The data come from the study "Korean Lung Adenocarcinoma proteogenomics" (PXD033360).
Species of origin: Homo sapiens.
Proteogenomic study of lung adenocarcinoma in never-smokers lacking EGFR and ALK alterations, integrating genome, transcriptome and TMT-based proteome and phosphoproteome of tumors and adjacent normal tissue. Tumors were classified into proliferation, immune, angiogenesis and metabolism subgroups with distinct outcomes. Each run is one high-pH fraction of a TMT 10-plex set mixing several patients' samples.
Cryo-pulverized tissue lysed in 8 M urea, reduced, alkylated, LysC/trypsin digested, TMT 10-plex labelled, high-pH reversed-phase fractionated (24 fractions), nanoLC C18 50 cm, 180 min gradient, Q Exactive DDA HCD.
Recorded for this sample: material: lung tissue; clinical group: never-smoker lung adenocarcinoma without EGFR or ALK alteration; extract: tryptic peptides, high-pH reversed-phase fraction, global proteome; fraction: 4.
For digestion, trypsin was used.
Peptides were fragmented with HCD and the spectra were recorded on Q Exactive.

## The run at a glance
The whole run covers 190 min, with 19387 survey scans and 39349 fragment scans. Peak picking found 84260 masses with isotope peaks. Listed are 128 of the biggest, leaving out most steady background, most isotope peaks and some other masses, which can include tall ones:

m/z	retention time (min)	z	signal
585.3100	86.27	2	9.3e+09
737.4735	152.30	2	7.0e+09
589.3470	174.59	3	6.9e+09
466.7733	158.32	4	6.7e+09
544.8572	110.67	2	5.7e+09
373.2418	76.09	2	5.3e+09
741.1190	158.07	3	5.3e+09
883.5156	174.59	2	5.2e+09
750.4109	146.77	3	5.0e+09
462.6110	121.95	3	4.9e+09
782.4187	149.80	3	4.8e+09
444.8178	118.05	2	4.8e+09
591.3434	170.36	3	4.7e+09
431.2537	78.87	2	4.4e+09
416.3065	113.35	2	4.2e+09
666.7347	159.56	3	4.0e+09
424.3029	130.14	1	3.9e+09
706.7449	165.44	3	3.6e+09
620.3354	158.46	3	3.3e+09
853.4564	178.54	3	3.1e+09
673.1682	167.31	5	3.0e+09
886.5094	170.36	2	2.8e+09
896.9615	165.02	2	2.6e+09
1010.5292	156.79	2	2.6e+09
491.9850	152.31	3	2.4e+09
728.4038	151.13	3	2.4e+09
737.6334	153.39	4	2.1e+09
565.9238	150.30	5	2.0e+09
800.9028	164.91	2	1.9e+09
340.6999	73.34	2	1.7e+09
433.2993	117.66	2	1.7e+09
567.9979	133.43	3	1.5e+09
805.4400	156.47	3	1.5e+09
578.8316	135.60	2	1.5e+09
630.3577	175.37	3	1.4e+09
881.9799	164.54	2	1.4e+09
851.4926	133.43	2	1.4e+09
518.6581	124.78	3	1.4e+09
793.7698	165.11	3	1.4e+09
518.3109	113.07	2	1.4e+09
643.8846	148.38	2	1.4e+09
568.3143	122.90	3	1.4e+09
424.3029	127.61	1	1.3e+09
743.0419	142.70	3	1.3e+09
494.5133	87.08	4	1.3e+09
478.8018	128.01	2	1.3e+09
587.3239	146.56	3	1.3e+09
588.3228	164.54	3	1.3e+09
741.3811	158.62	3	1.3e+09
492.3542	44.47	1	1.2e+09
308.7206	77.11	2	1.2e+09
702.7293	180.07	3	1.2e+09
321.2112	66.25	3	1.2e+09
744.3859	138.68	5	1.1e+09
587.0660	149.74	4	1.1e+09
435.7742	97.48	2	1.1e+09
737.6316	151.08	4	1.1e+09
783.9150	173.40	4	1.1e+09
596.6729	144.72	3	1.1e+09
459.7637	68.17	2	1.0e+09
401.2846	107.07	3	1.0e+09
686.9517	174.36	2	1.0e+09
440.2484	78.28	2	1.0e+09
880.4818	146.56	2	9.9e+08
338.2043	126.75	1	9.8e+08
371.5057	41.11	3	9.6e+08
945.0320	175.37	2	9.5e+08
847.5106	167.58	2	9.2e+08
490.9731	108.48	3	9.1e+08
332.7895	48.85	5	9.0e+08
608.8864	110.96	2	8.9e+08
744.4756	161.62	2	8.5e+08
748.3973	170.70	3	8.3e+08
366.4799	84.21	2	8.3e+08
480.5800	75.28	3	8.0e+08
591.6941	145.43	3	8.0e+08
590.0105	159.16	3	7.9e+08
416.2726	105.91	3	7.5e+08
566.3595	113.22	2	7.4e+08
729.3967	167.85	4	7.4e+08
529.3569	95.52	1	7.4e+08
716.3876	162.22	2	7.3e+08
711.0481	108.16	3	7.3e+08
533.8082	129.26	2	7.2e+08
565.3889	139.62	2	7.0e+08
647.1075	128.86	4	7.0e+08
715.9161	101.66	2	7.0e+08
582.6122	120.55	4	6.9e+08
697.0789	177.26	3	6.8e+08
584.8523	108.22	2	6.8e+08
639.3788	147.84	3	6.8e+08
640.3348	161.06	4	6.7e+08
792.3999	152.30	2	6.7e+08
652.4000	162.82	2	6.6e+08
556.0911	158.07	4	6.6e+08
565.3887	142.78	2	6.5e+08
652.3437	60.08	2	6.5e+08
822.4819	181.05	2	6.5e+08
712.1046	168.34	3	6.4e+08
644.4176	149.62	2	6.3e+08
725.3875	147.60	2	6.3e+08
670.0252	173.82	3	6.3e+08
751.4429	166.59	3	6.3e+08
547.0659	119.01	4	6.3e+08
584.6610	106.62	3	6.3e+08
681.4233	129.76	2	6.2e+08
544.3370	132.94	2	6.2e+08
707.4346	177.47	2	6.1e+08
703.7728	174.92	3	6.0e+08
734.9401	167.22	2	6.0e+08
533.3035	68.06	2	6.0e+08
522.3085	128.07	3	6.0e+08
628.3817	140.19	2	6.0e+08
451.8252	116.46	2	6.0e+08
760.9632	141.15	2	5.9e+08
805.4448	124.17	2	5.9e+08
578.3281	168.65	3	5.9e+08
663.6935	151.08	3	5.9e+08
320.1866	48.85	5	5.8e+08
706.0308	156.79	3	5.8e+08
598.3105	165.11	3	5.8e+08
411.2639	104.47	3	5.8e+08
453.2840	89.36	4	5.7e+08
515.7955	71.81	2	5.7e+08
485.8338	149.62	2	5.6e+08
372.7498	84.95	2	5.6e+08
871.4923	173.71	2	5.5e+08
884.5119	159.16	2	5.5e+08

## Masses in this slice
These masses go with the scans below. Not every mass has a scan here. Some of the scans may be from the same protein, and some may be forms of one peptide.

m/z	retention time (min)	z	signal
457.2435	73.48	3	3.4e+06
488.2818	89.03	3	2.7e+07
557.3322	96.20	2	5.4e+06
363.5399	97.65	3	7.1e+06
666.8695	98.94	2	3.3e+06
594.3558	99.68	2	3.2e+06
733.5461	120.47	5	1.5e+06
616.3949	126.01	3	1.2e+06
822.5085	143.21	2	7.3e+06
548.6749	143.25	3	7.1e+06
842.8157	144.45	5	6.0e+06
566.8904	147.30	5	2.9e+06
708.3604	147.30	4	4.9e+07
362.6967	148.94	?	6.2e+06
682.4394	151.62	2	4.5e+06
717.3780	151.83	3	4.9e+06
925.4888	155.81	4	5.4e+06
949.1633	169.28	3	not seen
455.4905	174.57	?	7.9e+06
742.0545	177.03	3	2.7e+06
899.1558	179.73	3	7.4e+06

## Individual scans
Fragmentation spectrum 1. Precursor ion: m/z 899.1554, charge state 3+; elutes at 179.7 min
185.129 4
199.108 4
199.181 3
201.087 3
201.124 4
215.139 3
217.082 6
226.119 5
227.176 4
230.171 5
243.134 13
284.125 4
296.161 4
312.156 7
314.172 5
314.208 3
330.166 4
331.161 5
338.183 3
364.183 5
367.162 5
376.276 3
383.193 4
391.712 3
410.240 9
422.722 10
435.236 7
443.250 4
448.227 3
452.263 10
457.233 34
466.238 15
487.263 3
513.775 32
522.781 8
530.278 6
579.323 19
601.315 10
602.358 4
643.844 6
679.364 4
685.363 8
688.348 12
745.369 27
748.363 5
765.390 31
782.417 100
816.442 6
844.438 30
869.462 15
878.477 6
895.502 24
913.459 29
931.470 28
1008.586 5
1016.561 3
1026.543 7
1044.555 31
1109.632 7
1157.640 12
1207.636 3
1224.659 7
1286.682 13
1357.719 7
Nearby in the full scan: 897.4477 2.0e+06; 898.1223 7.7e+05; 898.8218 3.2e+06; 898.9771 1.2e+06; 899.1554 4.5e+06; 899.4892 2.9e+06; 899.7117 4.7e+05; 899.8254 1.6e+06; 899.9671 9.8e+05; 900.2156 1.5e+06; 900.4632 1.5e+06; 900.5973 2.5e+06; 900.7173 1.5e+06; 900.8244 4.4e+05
Peak identities: 530.278 = b3+, 601.315 = b4+, 688.348 = b5+, 745.369 = b6+, 844.438 = b7+, 931.470 = b8+, 1044.555 = b9+, 1157.640 = b10+, 1286.682 = b11+, 1357.719 = b12+, 217.082 = y2-H2O+, 765.390 = y7-H2O+, 878.477 = y8-H2O+, 1207.636 = y11-H2O+, 913.459 = b8-H2O+, 1026.543 = b9-H2O+, 816.442 = a7+, 1016.561 = a9+, 296.161 = internal PPT, 312.156 = internal LDT-H2O, 314.172 = internal LEA, 314.208 = internal SLL, 330.166 = internal LDT, 331.161 = internal SGVS, 443.250 = internal SLLE, 452.263 = internal PPTR, 230.171 = intact tag
Assignment: [+229.1629]-EGNASGVSLLEALDTILPPTRPTD
Est. probability: 90%

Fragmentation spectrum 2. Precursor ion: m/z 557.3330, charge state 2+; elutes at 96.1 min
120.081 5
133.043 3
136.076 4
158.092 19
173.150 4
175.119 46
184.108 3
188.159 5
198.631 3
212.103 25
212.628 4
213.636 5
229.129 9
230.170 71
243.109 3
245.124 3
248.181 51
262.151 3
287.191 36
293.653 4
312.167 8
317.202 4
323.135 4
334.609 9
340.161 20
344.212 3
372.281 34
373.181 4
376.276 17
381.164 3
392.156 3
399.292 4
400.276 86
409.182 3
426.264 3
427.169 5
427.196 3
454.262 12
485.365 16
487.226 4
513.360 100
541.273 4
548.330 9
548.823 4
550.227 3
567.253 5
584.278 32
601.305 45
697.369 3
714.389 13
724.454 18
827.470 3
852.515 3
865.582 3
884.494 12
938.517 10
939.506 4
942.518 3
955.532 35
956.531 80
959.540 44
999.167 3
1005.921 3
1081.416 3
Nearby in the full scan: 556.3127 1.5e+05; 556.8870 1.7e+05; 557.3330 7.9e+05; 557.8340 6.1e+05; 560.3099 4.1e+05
Peak identities: 175.119 = y1+, 262.151 = y2+, 601.305 = y5+, 714.389 = y6+, 827.470 = y7+, 287.191 = b1+, 400.276 = b2+, 513.360 = b3+, 724.454 = b5+, 852.515 = b6+, 158.092 = y1-NH3+, 245.124 = y2-NH3+, 373.181 = y3-NH3+, 487.226 = y4-NH3+, 584.278 = y5-NH3+, 697.369 = y6-NH3+, 372.281 = a2+, 485.365 = a3+, 548.330 = precursor-H2O++, 548.823 = precursor-NH3++, 184.108 = internal PN-CO, 212.103 = internal PN, 243.109 = internal NQ, 340.161 = internal PNQ, 427.196 = internal PNQS, 230.170 = intact tag
Assignment: [+229.1629]-GIIPNQSR
Est. probability: 99%

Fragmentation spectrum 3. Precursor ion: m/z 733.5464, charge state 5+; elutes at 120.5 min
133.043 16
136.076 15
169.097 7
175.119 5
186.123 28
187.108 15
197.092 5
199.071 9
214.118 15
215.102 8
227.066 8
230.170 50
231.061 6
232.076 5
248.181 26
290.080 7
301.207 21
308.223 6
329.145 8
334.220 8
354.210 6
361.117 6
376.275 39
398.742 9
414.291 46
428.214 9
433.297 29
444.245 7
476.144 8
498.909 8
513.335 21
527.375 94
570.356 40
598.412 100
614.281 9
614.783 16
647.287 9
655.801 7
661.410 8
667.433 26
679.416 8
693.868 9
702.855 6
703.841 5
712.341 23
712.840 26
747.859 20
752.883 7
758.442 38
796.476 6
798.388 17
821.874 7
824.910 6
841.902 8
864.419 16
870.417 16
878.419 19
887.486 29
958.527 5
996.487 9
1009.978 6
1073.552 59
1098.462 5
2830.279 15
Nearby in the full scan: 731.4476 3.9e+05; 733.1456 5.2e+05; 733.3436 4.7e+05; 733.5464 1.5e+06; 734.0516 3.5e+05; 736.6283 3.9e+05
Peak identities: 376.275 = y1+, 513.335 = y2+, 570.356 = y3+, 354.210 = y4++, 996.487 = y6+, 614.281 = y8++, 301.207 = b1+, 414.291 = b2+, 527.375 = b3+, 598.412 = b4+, 758.442 = b5+, 887.486 = b6+, 958.527 = b7+, 1073.552 = b8+, 821.874 = y12-NH3++, 186.123 = internal VN-CO, 187.108 = internal DV-CO, 214.118 = internal VN, 215.102 = internal DV, 231.061 = internal DD, 232.076 = internal AC[+57.0215], 290.080 = internal C[+57.0215]E, 329.145 = internal DVN, 361.117 = internal AC[+57.0215]E, 428.214 = internal DVNV, 476.144 = internal C[+57.0215]EAD, 133.043 = imm(C(cam)), 230.170 = intact tag, 614.783 = y8++ iso1
Assignment: [+229.1629]-ALLAC[+57.0215]EADVNVQDDDGSTALM[+15.9949]C[+57.0215]AC[+57.0215]EHGHK[+229.1629] picked at isotope +2
Est. probability: 80%
Runners-up: [+229.1629]-ALLAC[+57.0215]EADVN[+0.9840]VQDDDGSTALM[+15.9949]C[+57.0215]AC[+57.0215]EHGHK[+229.1629] picked at isotope +1 [10%]
The extra dalton could be deamidation or an isotope peak.

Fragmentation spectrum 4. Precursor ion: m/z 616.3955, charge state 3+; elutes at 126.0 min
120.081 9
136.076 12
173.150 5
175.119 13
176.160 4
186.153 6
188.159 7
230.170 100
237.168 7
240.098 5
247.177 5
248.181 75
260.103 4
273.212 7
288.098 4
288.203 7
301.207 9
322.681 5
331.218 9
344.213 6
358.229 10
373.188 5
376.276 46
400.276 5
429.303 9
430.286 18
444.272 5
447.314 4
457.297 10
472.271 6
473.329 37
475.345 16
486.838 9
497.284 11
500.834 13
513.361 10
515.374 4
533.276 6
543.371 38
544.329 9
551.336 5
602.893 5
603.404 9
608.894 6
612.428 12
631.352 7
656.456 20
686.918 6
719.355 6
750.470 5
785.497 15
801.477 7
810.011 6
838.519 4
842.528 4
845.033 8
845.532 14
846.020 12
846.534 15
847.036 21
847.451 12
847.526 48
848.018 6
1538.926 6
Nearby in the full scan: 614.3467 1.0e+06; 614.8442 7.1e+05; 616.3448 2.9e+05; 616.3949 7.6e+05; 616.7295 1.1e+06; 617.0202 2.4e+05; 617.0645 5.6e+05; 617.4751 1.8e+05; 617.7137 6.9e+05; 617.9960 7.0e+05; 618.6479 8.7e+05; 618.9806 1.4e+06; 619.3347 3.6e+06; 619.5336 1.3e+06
Peak identities: 376.276 = y1+, 475.345 = y2+, 603.404 = y3+, 750.470 = y4+, 847.526 = y5+, 602.893 = y6++, 301.207 = b1+, 358.229 = b2+, 457.297 = b3+, 544.329 = b4+, 500.834 = b6++, 686.918 = b9++, 273.212 = a1+, 429.303 = a3+, 373.188 = internal PFQ, 120.081 = imm(F), 230.170 = intact tag
Assignment: [+229.1629]-AGVSVK[+229.1629]PFQVK[+229.1629]
Est. probability: 99%

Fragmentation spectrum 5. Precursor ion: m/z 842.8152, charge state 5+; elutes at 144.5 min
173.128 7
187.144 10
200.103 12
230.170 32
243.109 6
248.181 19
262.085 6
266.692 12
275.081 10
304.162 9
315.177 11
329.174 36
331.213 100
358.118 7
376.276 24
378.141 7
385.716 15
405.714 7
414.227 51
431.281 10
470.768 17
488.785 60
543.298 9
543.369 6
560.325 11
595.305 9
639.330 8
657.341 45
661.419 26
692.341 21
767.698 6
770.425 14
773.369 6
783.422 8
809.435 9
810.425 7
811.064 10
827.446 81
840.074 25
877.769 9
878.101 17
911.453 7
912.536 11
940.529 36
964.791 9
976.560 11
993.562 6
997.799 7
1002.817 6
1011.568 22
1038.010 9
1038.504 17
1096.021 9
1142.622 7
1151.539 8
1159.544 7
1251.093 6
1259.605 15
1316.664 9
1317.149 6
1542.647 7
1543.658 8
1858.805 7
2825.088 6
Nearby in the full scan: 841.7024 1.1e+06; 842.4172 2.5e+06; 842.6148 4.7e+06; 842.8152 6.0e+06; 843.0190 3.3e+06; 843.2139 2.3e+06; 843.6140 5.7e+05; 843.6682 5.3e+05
Peak identities: 376.276 = y1+, 266.692 = y2++, 661.419 = y3+, 976.560 = y6+, 488.785 = y6++, 1038.010 = y14++, 692.341 = y14+++, 1159.544 = y16++, 773.369 = y16+++, 811.064 = y17+++, 1259.605 = y18++, 840.074 = y18+++, 877.769 = y19+++, 911.453 = y20+++, 964.791 = y21+++, 1002.817 = y22+++, 1251.093 = y18-NH3++, 543.298 = b3-CH4SO+, 657.341 = b4-CH4SO+, 770.425 = b5-CH4SO+, 827.446 = b6-CH4SO+, 940.529 = b7-CH4SO+, 1011.568 = b8-CH4SO+, 230.170 = intact tag, 878.101 = y19+++ iso1, 1038.504 = y14++ iso1
Assignment: [+229.1629]-TM[+15.9949]ENLGLAQNC[+57.0215]TISIQDYEVFRC[+57.0215]EDSLDERK[+229.1629] picked at isotope +1
Est. probability: 85%

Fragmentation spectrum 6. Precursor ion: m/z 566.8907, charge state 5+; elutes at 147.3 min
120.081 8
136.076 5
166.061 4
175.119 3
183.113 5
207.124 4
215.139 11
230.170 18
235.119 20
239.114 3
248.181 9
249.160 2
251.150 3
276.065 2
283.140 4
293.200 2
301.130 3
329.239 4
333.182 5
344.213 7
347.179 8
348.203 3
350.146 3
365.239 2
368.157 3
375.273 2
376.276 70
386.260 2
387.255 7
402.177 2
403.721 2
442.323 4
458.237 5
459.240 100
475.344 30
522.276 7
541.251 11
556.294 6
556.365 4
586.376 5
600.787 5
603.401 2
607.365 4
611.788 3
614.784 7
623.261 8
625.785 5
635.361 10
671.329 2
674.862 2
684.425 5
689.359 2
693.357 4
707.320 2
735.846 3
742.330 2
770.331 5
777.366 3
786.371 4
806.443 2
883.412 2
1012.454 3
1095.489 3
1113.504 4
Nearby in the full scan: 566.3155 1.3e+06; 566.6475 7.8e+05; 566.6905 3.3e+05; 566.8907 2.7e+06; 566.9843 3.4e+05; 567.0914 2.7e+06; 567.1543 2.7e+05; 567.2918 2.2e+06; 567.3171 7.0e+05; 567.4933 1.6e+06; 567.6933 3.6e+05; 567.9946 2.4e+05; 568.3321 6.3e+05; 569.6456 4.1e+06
Peak identities: 376.276 = y1+, 475.344 = y2+, 603.401 = y3+, 344.213 = b1+, 459.240 = b2+, 556.294 = b3+, 693.357 = b4+, 347.179 = b4++, 806.443 = b5+, 403.721 = b5++, 541.251 = b7++, 614.784 = b8++, 671.329 = b9++, 735.846 = b10++, 786.371 = b11++, 586.376 = y3-NH3+, 777.366 = b11-H2O++, 207.124 = internal PH-CO, 235.119 = internal PH, 239.114 = internal TH, 251.150 = internal HL, 276.065 = internal C[+57.0215]D, 301.130 = internal HY, 348.203 = internal PHL, 350.146 = internal DPH, 368.157 = internal ETH, 402.177 = internal THY, 623.261 = internal PHLC[+57.0215]D, 770.331 = internal PHLC[+57.0215]DF, 120.081 = imm(F), 136.076 = imm(Y), 230.170 = intact tag
Assignment: [+229.1629]-NDPHLC[+57.0215]DFIETHYLNEQVK[+229.1629]
Est. probability: 99%

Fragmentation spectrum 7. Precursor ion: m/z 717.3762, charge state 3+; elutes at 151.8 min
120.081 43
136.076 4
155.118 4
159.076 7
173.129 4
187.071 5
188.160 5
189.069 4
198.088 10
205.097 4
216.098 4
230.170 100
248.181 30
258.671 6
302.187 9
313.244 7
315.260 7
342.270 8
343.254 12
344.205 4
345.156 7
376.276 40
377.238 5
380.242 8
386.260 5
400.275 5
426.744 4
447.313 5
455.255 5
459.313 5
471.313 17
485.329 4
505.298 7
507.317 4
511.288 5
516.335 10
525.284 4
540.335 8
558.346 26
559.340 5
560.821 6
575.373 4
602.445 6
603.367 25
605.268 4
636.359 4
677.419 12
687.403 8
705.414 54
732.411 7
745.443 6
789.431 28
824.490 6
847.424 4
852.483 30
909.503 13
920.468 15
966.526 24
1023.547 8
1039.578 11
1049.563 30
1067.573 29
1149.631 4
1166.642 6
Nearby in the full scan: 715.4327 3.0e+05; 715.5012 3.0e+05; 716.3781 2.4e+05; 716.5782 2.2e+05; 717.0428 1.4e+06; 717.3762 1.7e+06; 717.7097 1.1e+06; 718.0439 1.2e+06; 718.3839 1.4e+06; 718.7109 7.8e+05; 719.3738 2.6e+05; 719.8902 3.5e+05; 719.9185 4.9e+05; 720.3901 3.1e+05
Peak identities: 376.276 = y1+, 507.317 = y2+, 343.254 = b1+, 471.313 = b2+, 558.346 = b3+, 705.414 = b4+, 852.483 = b5+, 909.503 = b6+, 966.526 = b7+, 1067.573 = b8+, 1166.642 = b9+, 920.468 = y7-CH4SO+, 540.335 = b3-H2O+, 687.403 = b4-H2O+, 1049.563 = b8-H2O+, 315.260 = a1+, 677.419 = a4+, 824.490 = a5+, 1039.578 = a8+, 159.076 = internal GT, 187.071 = internal GE, 189.069 = internal GM, 198.088 = internal QS-H2O, 205.097 = internal FG, 216.098 = internal QS, 120.081 = imm(F), 230.170 = intact tag
Assignment: [+229.1629]-LQSFFGGTVM[+15.9949]GESGMK[+229.1629]
Est. probability: 85%

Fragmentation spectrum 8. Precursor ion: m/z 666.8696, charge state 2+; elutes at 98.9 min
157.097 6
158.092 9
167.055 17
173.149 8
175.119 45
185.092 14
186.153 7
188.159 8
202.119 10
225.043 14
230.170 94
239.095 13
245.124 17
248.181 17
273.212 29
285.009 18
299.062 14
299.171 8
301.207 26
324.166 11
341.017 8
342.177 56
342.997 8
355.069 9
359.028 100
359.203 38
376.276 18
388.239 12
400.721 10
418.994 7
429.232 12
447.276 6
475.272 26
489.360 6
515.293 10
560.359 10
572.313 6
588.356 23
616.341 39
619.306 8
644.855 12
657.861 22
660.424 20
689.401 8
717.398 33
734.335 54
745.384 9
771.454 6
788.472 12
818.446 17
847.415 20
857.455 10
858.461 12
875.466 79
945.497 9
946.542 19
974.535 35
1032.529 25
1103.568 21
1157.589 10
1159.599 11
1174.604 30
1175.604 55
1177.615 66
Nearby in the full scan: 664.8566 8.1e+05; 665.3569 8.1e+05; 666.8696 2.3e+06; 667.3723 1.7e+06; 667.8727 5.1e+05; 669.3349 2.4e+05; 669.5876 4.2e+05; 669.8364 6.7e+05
Peak identities: 175.119 = y1+, 359.203 = y3+, 515.293 = y5+, 945.497 = y9+, 1032.529 = y10+, 301.207 = b1+, 388.239 = b2+, 818.446 = b6+, 875.466 = b7+, 974.535 = b8+, 158.092 = y1-NH3+, 245.124 = y2-NH3+, 342.177 = y3-NH3+, 857.455 = b7-H2O+, 273.212 = a1+, 946.542 = a8+, 657.861 = precursor-H2O++, 230.170 = intact tag
Assignment: [+229.1629]-ASTLESGVPSR
Est. probability: 98%

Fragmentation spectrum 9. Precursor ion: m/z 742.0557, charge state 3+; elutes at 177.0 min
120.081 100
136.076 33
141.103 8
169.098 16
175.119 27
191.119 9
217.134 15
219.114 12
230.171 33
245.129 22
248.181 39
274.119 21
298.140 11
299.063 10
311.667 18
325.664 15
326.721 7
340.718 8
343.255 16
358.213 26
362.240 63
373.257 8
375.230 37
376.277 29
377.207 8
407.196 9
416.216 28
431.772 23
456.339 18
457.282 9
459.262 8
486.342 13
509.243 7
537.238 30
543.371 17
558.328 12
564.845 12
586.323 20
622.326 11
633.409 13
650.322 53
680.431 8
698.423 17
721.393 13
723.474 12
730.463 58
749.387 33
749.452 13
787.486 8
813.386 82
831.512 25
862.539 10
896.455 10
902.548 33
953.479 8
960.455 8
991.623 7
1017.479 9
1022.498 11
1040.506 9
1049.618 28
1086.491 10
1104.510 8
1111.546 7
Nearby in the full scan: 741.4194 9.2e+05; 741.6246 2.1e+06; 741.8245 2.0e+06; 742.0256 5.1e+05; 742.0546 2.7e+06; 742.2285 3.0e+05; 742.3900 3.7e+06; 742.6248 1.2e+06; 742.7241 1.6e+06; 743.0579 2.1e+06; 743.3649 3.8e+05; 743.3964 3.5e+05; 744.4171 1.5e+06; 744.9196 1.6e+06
Peak identities: 175.119 = y1+, 373.257 = y3+, 486.342 = y4+, 633.409 = y5+, 730.463 = y6+, 831.512 = y7+, 902.548 = y8+, 1049.618 = y9+, 377.207 = b1+, 537.238 = b2+, 650.322 = b3+, 813.386 = b4+, 960.455 = b5+, 1017.479 = b6+, 1104.510 = b7+, 586.323 = b3-CH4SO+, 749.387 = b4-CH4SO+, 896.455 = b5-CH4SO+, 953.479 = b6-CH4SO+, 1040.506 = b7-CH4SO+, 1086.491 = b7-H2O+, 1111.546 = b8-CH4SO+, 509.243 = a2+, 622.326 = a3+, 191.119 = internal AF-CO, 217.134 = internal PF-CO, 219.114 = internal AF, 245.129 = internal PF, 358.213 = internal PFL, 457.282 = internal PFLV, 459.262 = internal TPFL, 120.081 = imm(F), 136.076 = imm(Y), 230.171 = intact tag
Assignment: [+229.1629]-M[+15.9949]C[+57.0215]LYFGSAFATPFLVVR
Est. probability: 99%

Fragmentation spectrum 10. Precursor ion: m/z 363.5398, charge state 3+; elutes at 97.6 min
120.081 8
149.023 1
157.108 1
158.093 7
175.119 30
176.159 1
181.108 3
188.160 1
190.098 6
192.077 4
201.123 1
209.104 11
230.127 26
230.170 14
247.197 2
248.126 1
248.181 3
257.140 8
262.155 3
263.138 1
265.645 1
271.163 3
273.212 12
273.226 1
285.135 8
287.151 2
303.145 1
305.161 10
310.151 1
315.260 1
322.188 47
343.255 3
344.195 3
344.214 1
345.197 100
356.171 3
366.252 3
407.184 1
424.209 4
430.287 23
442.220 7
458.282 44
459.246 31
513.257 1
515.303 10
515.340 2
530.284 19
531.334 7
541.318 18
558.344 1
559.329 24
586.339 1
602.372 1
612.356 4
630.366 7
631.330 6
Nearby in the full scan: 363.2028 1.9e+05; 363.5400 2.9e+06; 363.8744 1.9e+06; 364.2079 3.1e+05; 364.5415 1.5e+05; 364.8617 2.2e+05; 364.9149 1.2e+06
Peak identities: 175.119 = y1+, 322.188 = y2+, 459.246 = y3+, 230.127 = y3++, 530.284 = y4+, 265.645 = y4++, 631.330 = y5+, 345.197 = b1+, 458.282 = b2+, 559.329 = b3+, 630.366 = b4+, 157.108 = y1-H2O+, 158.093 = y1-NH3+, 305.161 = y2-NH3+, 442.220 = y3-NH3+, 513.257 = y4-NH3+, 541.318 = b3-H2O+, 612.356 = b4-H2O+, 430.287 = a2+, 531.334 = a3+, 602.372 = a4+, 181.108 = internal AH-CO, 209.104 = internal AH, 257.140 = internal HF-CO, 285.135 = internal HF, 310.151 = internal TAH, 356.171 = internal AHF, 120.081 = imm(F), 230.170 = intact tag
Assignment: [+229.1629]-DLTAHFR
Est. probability: 99%

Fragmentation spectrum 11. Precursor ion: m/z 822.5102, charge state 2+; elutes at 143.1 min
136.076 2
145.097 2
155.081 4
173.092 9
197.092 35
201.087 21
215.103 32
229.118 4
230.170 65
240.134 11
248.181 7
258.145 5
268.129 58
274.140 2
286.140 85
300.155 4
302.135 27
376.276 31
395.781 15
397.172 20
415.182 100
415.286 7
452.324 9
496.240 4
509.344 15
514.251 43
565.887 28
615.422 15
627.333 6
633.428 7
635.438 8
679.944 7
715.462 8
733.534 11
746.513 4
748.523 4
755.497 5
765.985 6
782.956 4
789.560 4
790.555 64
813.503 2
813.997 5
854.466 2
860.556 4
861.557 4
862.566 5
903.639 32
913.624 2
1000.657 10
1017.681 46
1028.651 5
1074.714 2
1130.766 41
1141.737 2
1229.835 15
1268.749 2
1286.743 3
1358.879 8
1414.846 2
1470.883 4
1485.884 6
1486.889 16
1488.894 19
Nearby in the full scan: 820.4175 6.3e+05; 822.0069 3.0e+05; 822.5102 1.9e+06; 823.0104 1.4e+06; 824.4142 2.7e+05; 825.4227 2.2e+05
Peak identities: 376.276 = y1+, 733.534 = y2+, 790.555 = y3+, 903.639 = y4+, 1017.681 = y5+, 509.344 = y5++, 1130.766 = y6+, 565.887 = y6++, 1229.835 = y7+, 615.422 = y7++, 1358.879 = y8+, 679.944 = y8++, 715.462 = y9++, 765.985 = y10++, 215.103 = b2+, 286.140 = b3+, 415.182 = b4+, 514.251 = b5+, 627.333 = b6+, 854.466 = b8+, 1268.749 = b10+, 1000.657 = y5-NH3+, 197.092 = b2-H2O+, 268.129 = b3-H2O+, 397.172 = b4-H2O+, 496.240 = b5-H2O+, 258.145 = a3+, 813.503 = precursor-H2O++, 813.997 = precursor-NH3++, 145.097 = internal TA-CO, 155.081 = internal TA-H2O, 173.092 = internal TA, 201.087 = internal AE, 229.118 = internal EV, 300.155 = internal AEV, 302.135 = internal TAE, 415.286 = internal GK[+229.1629], 230.170 = intact tag
Assignment: [+42.0106]-ATAEVLNIGK[+229.1629]K[+229.1629]
Est. probability: 99%

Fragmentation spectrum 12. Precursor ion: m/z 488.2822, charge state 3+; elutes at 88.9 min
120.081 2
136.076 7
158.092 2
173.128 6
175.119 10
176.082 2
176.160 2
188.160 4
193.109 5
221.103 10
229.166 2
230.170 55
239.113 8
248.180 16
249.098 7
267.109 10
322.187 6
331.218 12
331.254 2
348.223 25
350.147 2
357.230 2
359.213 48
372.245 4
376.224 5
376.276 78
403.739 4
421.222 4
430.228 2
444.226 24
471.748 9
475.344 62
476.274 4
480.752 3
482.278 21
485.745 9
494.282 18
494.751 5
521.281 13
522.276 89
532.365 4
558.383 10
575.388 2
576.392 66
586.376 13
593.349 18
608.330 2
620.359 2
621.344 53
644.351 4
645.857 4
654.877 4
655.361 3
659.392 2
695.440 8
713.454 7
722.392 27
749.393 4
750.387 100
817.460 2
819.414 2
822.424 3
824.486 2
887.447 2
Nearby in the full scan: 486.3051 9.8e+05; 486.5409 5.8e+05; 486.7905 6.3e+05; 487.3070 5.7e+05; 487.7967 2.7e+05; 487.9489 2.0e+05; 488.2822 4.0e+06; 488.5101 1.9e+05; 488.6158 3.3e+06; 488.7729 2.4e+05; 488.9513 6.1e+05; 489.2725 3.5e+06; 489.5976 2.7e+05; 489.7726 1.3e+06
Peak identities: 376.276 = y1+, 475.344 = y2+, 576.392 = y3+, 713.454 = y4+, 357.230 = y4++, 359.213 = b1+, 522.276 = b2+, 621.344 = b3+, 750.387 = b4+, 887.447 = b5+, 444.226 = b5++, 494.751 = b6++, 558.383 = y3-H2O+, 695.440 = y4-H2O+, 348.223 = y4-H2O++, 824.486 = y5-H2O+, 485.745 = b6-H2O++, 331.218 = a1+, 494.282 = a2+, 593.349 = a3+, 722.392 = a4+, 482.278 = precursor-H2O+++, 221.103 = internal HT-H2O, 239.113 = internal HT, 249.098 = internal EH-H2O, 267.109 = internal EH, 136.076 = imm(Y), 230.170 = intact tag
Assignment: [+229.1629]-EYVEHTVK[+229.1629]
Est. probability: 99%

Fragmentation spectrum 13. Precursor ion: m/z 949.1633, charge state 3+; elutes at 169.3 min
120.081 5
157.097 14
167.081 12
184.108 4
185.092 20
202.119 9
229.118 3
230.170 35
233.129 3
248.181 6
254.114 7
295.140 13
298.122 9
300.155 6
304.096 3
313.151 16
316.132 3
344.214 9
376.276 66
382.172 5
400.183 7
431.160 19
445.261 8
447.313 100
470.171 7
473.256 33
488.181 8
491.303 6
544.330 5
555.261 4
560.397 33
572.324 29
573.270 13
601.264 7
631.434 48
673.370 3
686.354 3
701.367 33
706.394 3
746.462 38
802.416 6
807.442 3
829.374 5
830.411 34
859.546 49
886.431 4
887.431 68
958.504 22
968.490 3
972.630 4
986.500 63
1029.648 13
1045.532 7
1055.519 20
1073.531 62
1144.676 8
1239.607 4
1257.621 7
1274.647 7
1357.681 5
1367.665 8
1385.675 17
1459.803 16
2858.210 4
Peak identities: 376.276 = y1+, 447.313 = y2+, 560.397 = y3+, 631.434 = y4+, 746.462 = y5+, 859.546 = y6+, 972.630 = y7+, 1029.648 = y8+, 1144.676 = y9+, 1459.803 = y12+, 344.214 = b1+, 473.256 = b2+, 572.324 = b3+, 701.367 = b4+, 830.411 = b5+, 887.431 = b6+, 986.500 = b7+, 1073.531 = b8+, 1257.621 = b10+, 1385.675 = b11+, 673.370 = y11-NH3++, 968.490 = b7-H2O+, 1055.519 = b8-H2O+, 1239.607 = b10-H2O+, 1367.665 = b11-H2O+, 445.261 = a2+, 544.330 = a3+, 802.416 = a5+, 958.504 = a7+, 1045.532 = a8+, 1357.681 = a11+, 157.097 = internal GV, 167.081 = internal SP-H2O, 185.092 = internal SP, 229.118 = internal EV, 295.140 = internal PSQ-H2O, 298.122 = internal PSM-H2O, 300.155 = internal LDA, 304.096 = internal MDG, 313.151 = internal PSQ, 316.132 = internal PSM, 400.183 = internal SPSQ, 431.160 = internal PSMD, 488.181 = internal PSMDG, 601.264 = internal PSMDGI, 230.170 = intact tag
Assignment: [+229.1629]-NEVEEGVSPSQPSMDGILDAIAK[+229.1629] picked at isotope +1
Est. probability: 99%

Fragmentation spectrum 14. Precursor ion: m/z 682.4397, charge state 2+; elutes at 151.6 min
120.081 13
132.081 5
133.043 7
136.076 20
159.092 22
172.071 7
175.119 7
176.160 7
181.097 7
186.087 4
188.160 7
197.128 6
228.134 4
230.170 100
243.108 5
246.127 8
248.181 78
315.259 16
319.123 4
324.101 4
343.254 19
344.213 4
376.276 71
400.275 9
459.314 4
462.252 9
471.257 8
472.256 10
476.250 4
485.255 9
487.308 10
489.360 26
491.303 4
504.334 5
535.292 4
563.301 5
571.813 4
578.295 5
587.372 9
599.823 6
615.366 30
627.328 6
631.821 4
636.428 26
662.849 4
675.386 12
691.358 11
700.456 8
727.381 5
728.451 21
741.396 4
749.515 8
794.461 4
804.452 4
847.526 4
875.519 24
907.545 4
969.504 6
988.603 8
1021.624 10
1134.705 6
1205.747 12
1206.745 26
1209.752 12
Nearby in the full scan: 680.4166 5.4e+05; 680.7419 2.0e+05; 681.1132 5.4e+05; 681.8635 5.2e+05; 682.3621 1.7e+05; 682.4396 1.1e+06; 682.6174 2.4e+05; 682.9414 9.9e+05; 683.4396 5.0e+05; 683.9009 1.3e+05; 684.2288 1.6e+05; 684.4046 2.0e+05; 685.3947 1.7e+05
Peak identities: 376.276 = y1+, 489.360 = y2+, 636.428 = y3+, 749.515 = y4+, 1021.624 = y7+, 343.254 = b1+, 400.275 = b2+, 487.308 = b3+, 615.366 = b4+, 728.451 = b5+, 875.519 = b6+, 988.603 = b7+, 315.259 = a1+, 459.314 = a3+, 587.372 = a4+, 700.456 = a5+, 847.526 = a6+, 476.250 = internal SQIF, 120.081 = imm(F), 230.170 = intact tag
Assignment: [+229.1629]-LGSQIFIK[+229.1629]
Est. probability: 99%

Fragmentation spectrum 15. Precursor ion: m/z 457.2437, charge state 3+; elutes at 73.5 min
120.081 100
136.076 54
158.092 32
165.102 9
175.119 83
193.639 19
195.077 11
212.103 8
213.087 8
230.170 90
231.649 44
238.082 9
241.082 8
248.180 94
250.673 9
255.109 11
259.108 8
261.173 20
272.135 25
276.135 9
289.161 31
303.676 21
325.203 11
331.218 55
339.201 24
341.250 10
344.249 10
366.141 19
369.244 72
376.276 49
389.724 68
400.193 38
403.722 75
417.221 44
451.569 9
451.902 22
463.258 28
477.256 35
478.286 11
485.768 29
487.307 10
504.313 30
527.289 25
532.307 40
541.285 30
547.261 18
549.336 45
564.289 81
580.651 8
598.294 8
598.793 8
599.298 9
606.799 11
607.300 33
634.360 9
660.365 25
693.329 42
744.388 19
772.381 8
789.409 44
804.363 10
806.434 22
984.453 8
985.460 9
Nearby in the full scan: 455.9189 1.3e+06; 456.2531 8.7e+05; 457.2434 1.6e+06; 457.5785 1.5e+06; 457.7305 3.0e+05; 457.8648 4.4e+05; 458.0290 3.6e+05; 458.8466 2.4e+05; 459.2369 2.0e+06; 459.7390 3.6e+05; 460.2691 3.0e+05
Peak identities: 175.119 = y1+, 289.161 = y2+, 417.221 = y3+, 564.289 = y4+, 693.329 = y5+, 984.453 = y7+, 193.639 = b1++, 549.336 = b2+, 339.201 = b3++, 806.434 = b4+, 403.722 = b4++, 477.256 = b5++, 541.285 = b6++, 158.092 = y1-NH3+, 272.135 = y2-NH3+, 400.193 = y3-NH3+, 547.261 = y4-NH3+, 804.363 = y6-NH3+, 532.307 = b2-NH3+, 660.365 = b3-NH3+, 789.409 = b4-NH3+, 451.569 = precursor-NH3+++, 276.135 = internal FQ, 120.081 = imm(F), 136.076 = imm(Y), 230.170 = intact tag, 985.460 = y7+ iso1
Assignment: [+229.1629]-RYQEFQNR
Est. probability: 99%

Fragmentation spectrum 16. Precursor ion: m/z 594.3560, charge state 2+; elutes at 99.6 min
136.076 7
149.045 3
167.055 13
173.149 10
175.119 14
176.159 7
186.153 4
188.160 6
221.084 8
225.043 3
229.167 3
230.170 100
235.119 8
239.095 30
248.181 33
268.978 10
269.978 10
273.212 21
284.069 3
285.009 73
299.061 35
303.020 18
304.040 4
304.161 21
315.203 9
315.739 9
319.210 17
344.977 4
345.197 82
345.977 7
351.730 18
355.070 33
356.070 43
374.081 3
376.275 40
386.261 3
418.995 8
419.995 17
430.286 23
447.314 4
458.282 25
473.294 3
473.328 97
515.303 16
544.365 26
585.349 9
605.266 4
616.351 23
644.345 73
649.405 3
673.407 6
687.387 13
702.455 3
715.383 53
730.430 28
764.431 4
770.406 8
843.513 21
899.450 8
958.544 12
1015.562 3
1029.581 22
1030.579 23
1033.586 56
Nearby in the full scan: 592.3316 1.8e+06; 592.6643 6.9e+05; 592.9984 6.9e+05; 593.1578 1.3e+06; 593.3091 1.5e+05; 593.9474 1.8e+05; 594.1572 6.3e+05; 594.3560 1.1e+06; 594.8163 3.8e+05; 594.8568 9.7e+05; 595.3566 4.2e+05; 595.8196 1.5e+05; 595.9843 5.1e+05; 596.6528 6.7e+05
Peak identities: 376.275 = y1+, 473.328 = y2+, 544.365 = y3+, 673.407 = y4+, 730.430 = y5+, 843.513 = y6+, 345.197 = b1+, 458.282 = b2+, 515.303 = b3+, 644.345 = b4+, 715.383 = b5+, 430.286 = a2+, 616.351 = a4+, 687.387 = a5+, 585.349 = precursor-H2O++, 230.170 = intact tag
Assignment: [+229.1629]-DIGEAPK[+229.1629]
Est. probability: 99%

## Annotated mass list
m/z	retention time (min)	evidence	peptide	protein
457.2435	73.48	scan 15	[+229.1629]-RYQEFQNR	PLCB3
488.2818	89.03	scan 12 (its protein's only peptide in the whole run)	[+229.1629]-EYVEHTVK[+229.1629]	DNAJC8 (rests on one peptide)
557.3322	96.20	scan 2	[+229.1629]-GIIPNQSR	TJP3
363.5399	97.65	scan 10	[+229.1629]-DLTAHFR	CASP7
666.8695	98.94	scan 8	[+229.1629]-ASTLESGVPSR	-
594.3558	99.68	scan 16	[+229.1629]-DIGEAPK[+229.1629]	TMED2
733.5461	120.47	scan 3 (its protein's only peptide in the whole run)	[+229.1629]-ALLAC[+57.0215]EADVNVQDDDGSTALM[+15.9949]C[+57.0215]AC[+57.0215]EHGHK[+229.1629] picked at isotope +2 (uncertain)	KANK2 (rests on one peptide)
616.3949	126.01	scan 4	[+229.1629]-AGVSVK[+229.1629]PFQVK[+229.1629]	TOP2B
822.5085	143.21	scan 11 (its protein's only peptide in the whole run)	[+42.0106]-ATAEVLNIGK[+229.1629]K[+229.1629]	PAICS (rests on one peptide)
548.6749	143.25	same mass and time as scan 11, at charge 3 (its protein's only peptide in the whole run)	[+42.0106]-ATAEVLNIGK[+229.1629]K[+229.1629]	PAICS (rests on one peptide)
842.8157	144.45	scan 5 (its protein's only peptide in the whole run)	[+229.1629]-TM[+15.9949]ENLGLAQNC[+57.0215]TISIQDYEVFRC[+57.0215]EDSLDERK[+229.1629] picked at isotope +1	IFI44 (rests on one peptide)
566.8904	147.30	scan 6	[+229.1629]-NDPHLC[+57.0215]DFIETHYLNEQVK[+229.1629]	FTH1
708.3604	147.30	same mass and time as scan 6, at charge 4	[+229.1629]-NDPHLC[+57.0215]DFIETHYLNEQVK[+229.1629]	FTH1
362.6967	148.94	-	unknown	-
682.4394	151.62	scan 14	[+229.1629]-LGSQIFIK[+229.1629]	TJP3
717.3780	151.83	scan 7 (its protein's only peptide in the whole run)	[+229.1629]-LQSFFGGTVM[+15.9949]GESGMK[+229.1629]	ITGA3 (rests on one peptide)
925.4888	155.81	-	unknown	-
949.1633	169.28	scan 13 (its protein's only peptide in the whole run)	[+229.1629]-NEVEEGVSPSQPSMDGILDAIAK[+229.1629] picked at isotope +1	EXOC3 (rests on one peptide)
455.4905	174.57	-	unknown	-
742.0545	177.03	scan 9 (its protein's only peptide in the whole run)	[+229.1629]-M[+15.9949]C[+57.0215]LYFGSAFATPFLVVR	COX7C (rests on one peptide)
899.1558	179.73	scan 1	[+229.1629]-EGNASGVSLLEALDTILPPTRPTD	EEF1A2

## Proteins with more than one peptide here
- Scans 2 and 14: 2 peptides of Tight junction protein ZO-3 (TJP3, O95049). These scans cover residues 210-217 and 537-544 of its 919 residues.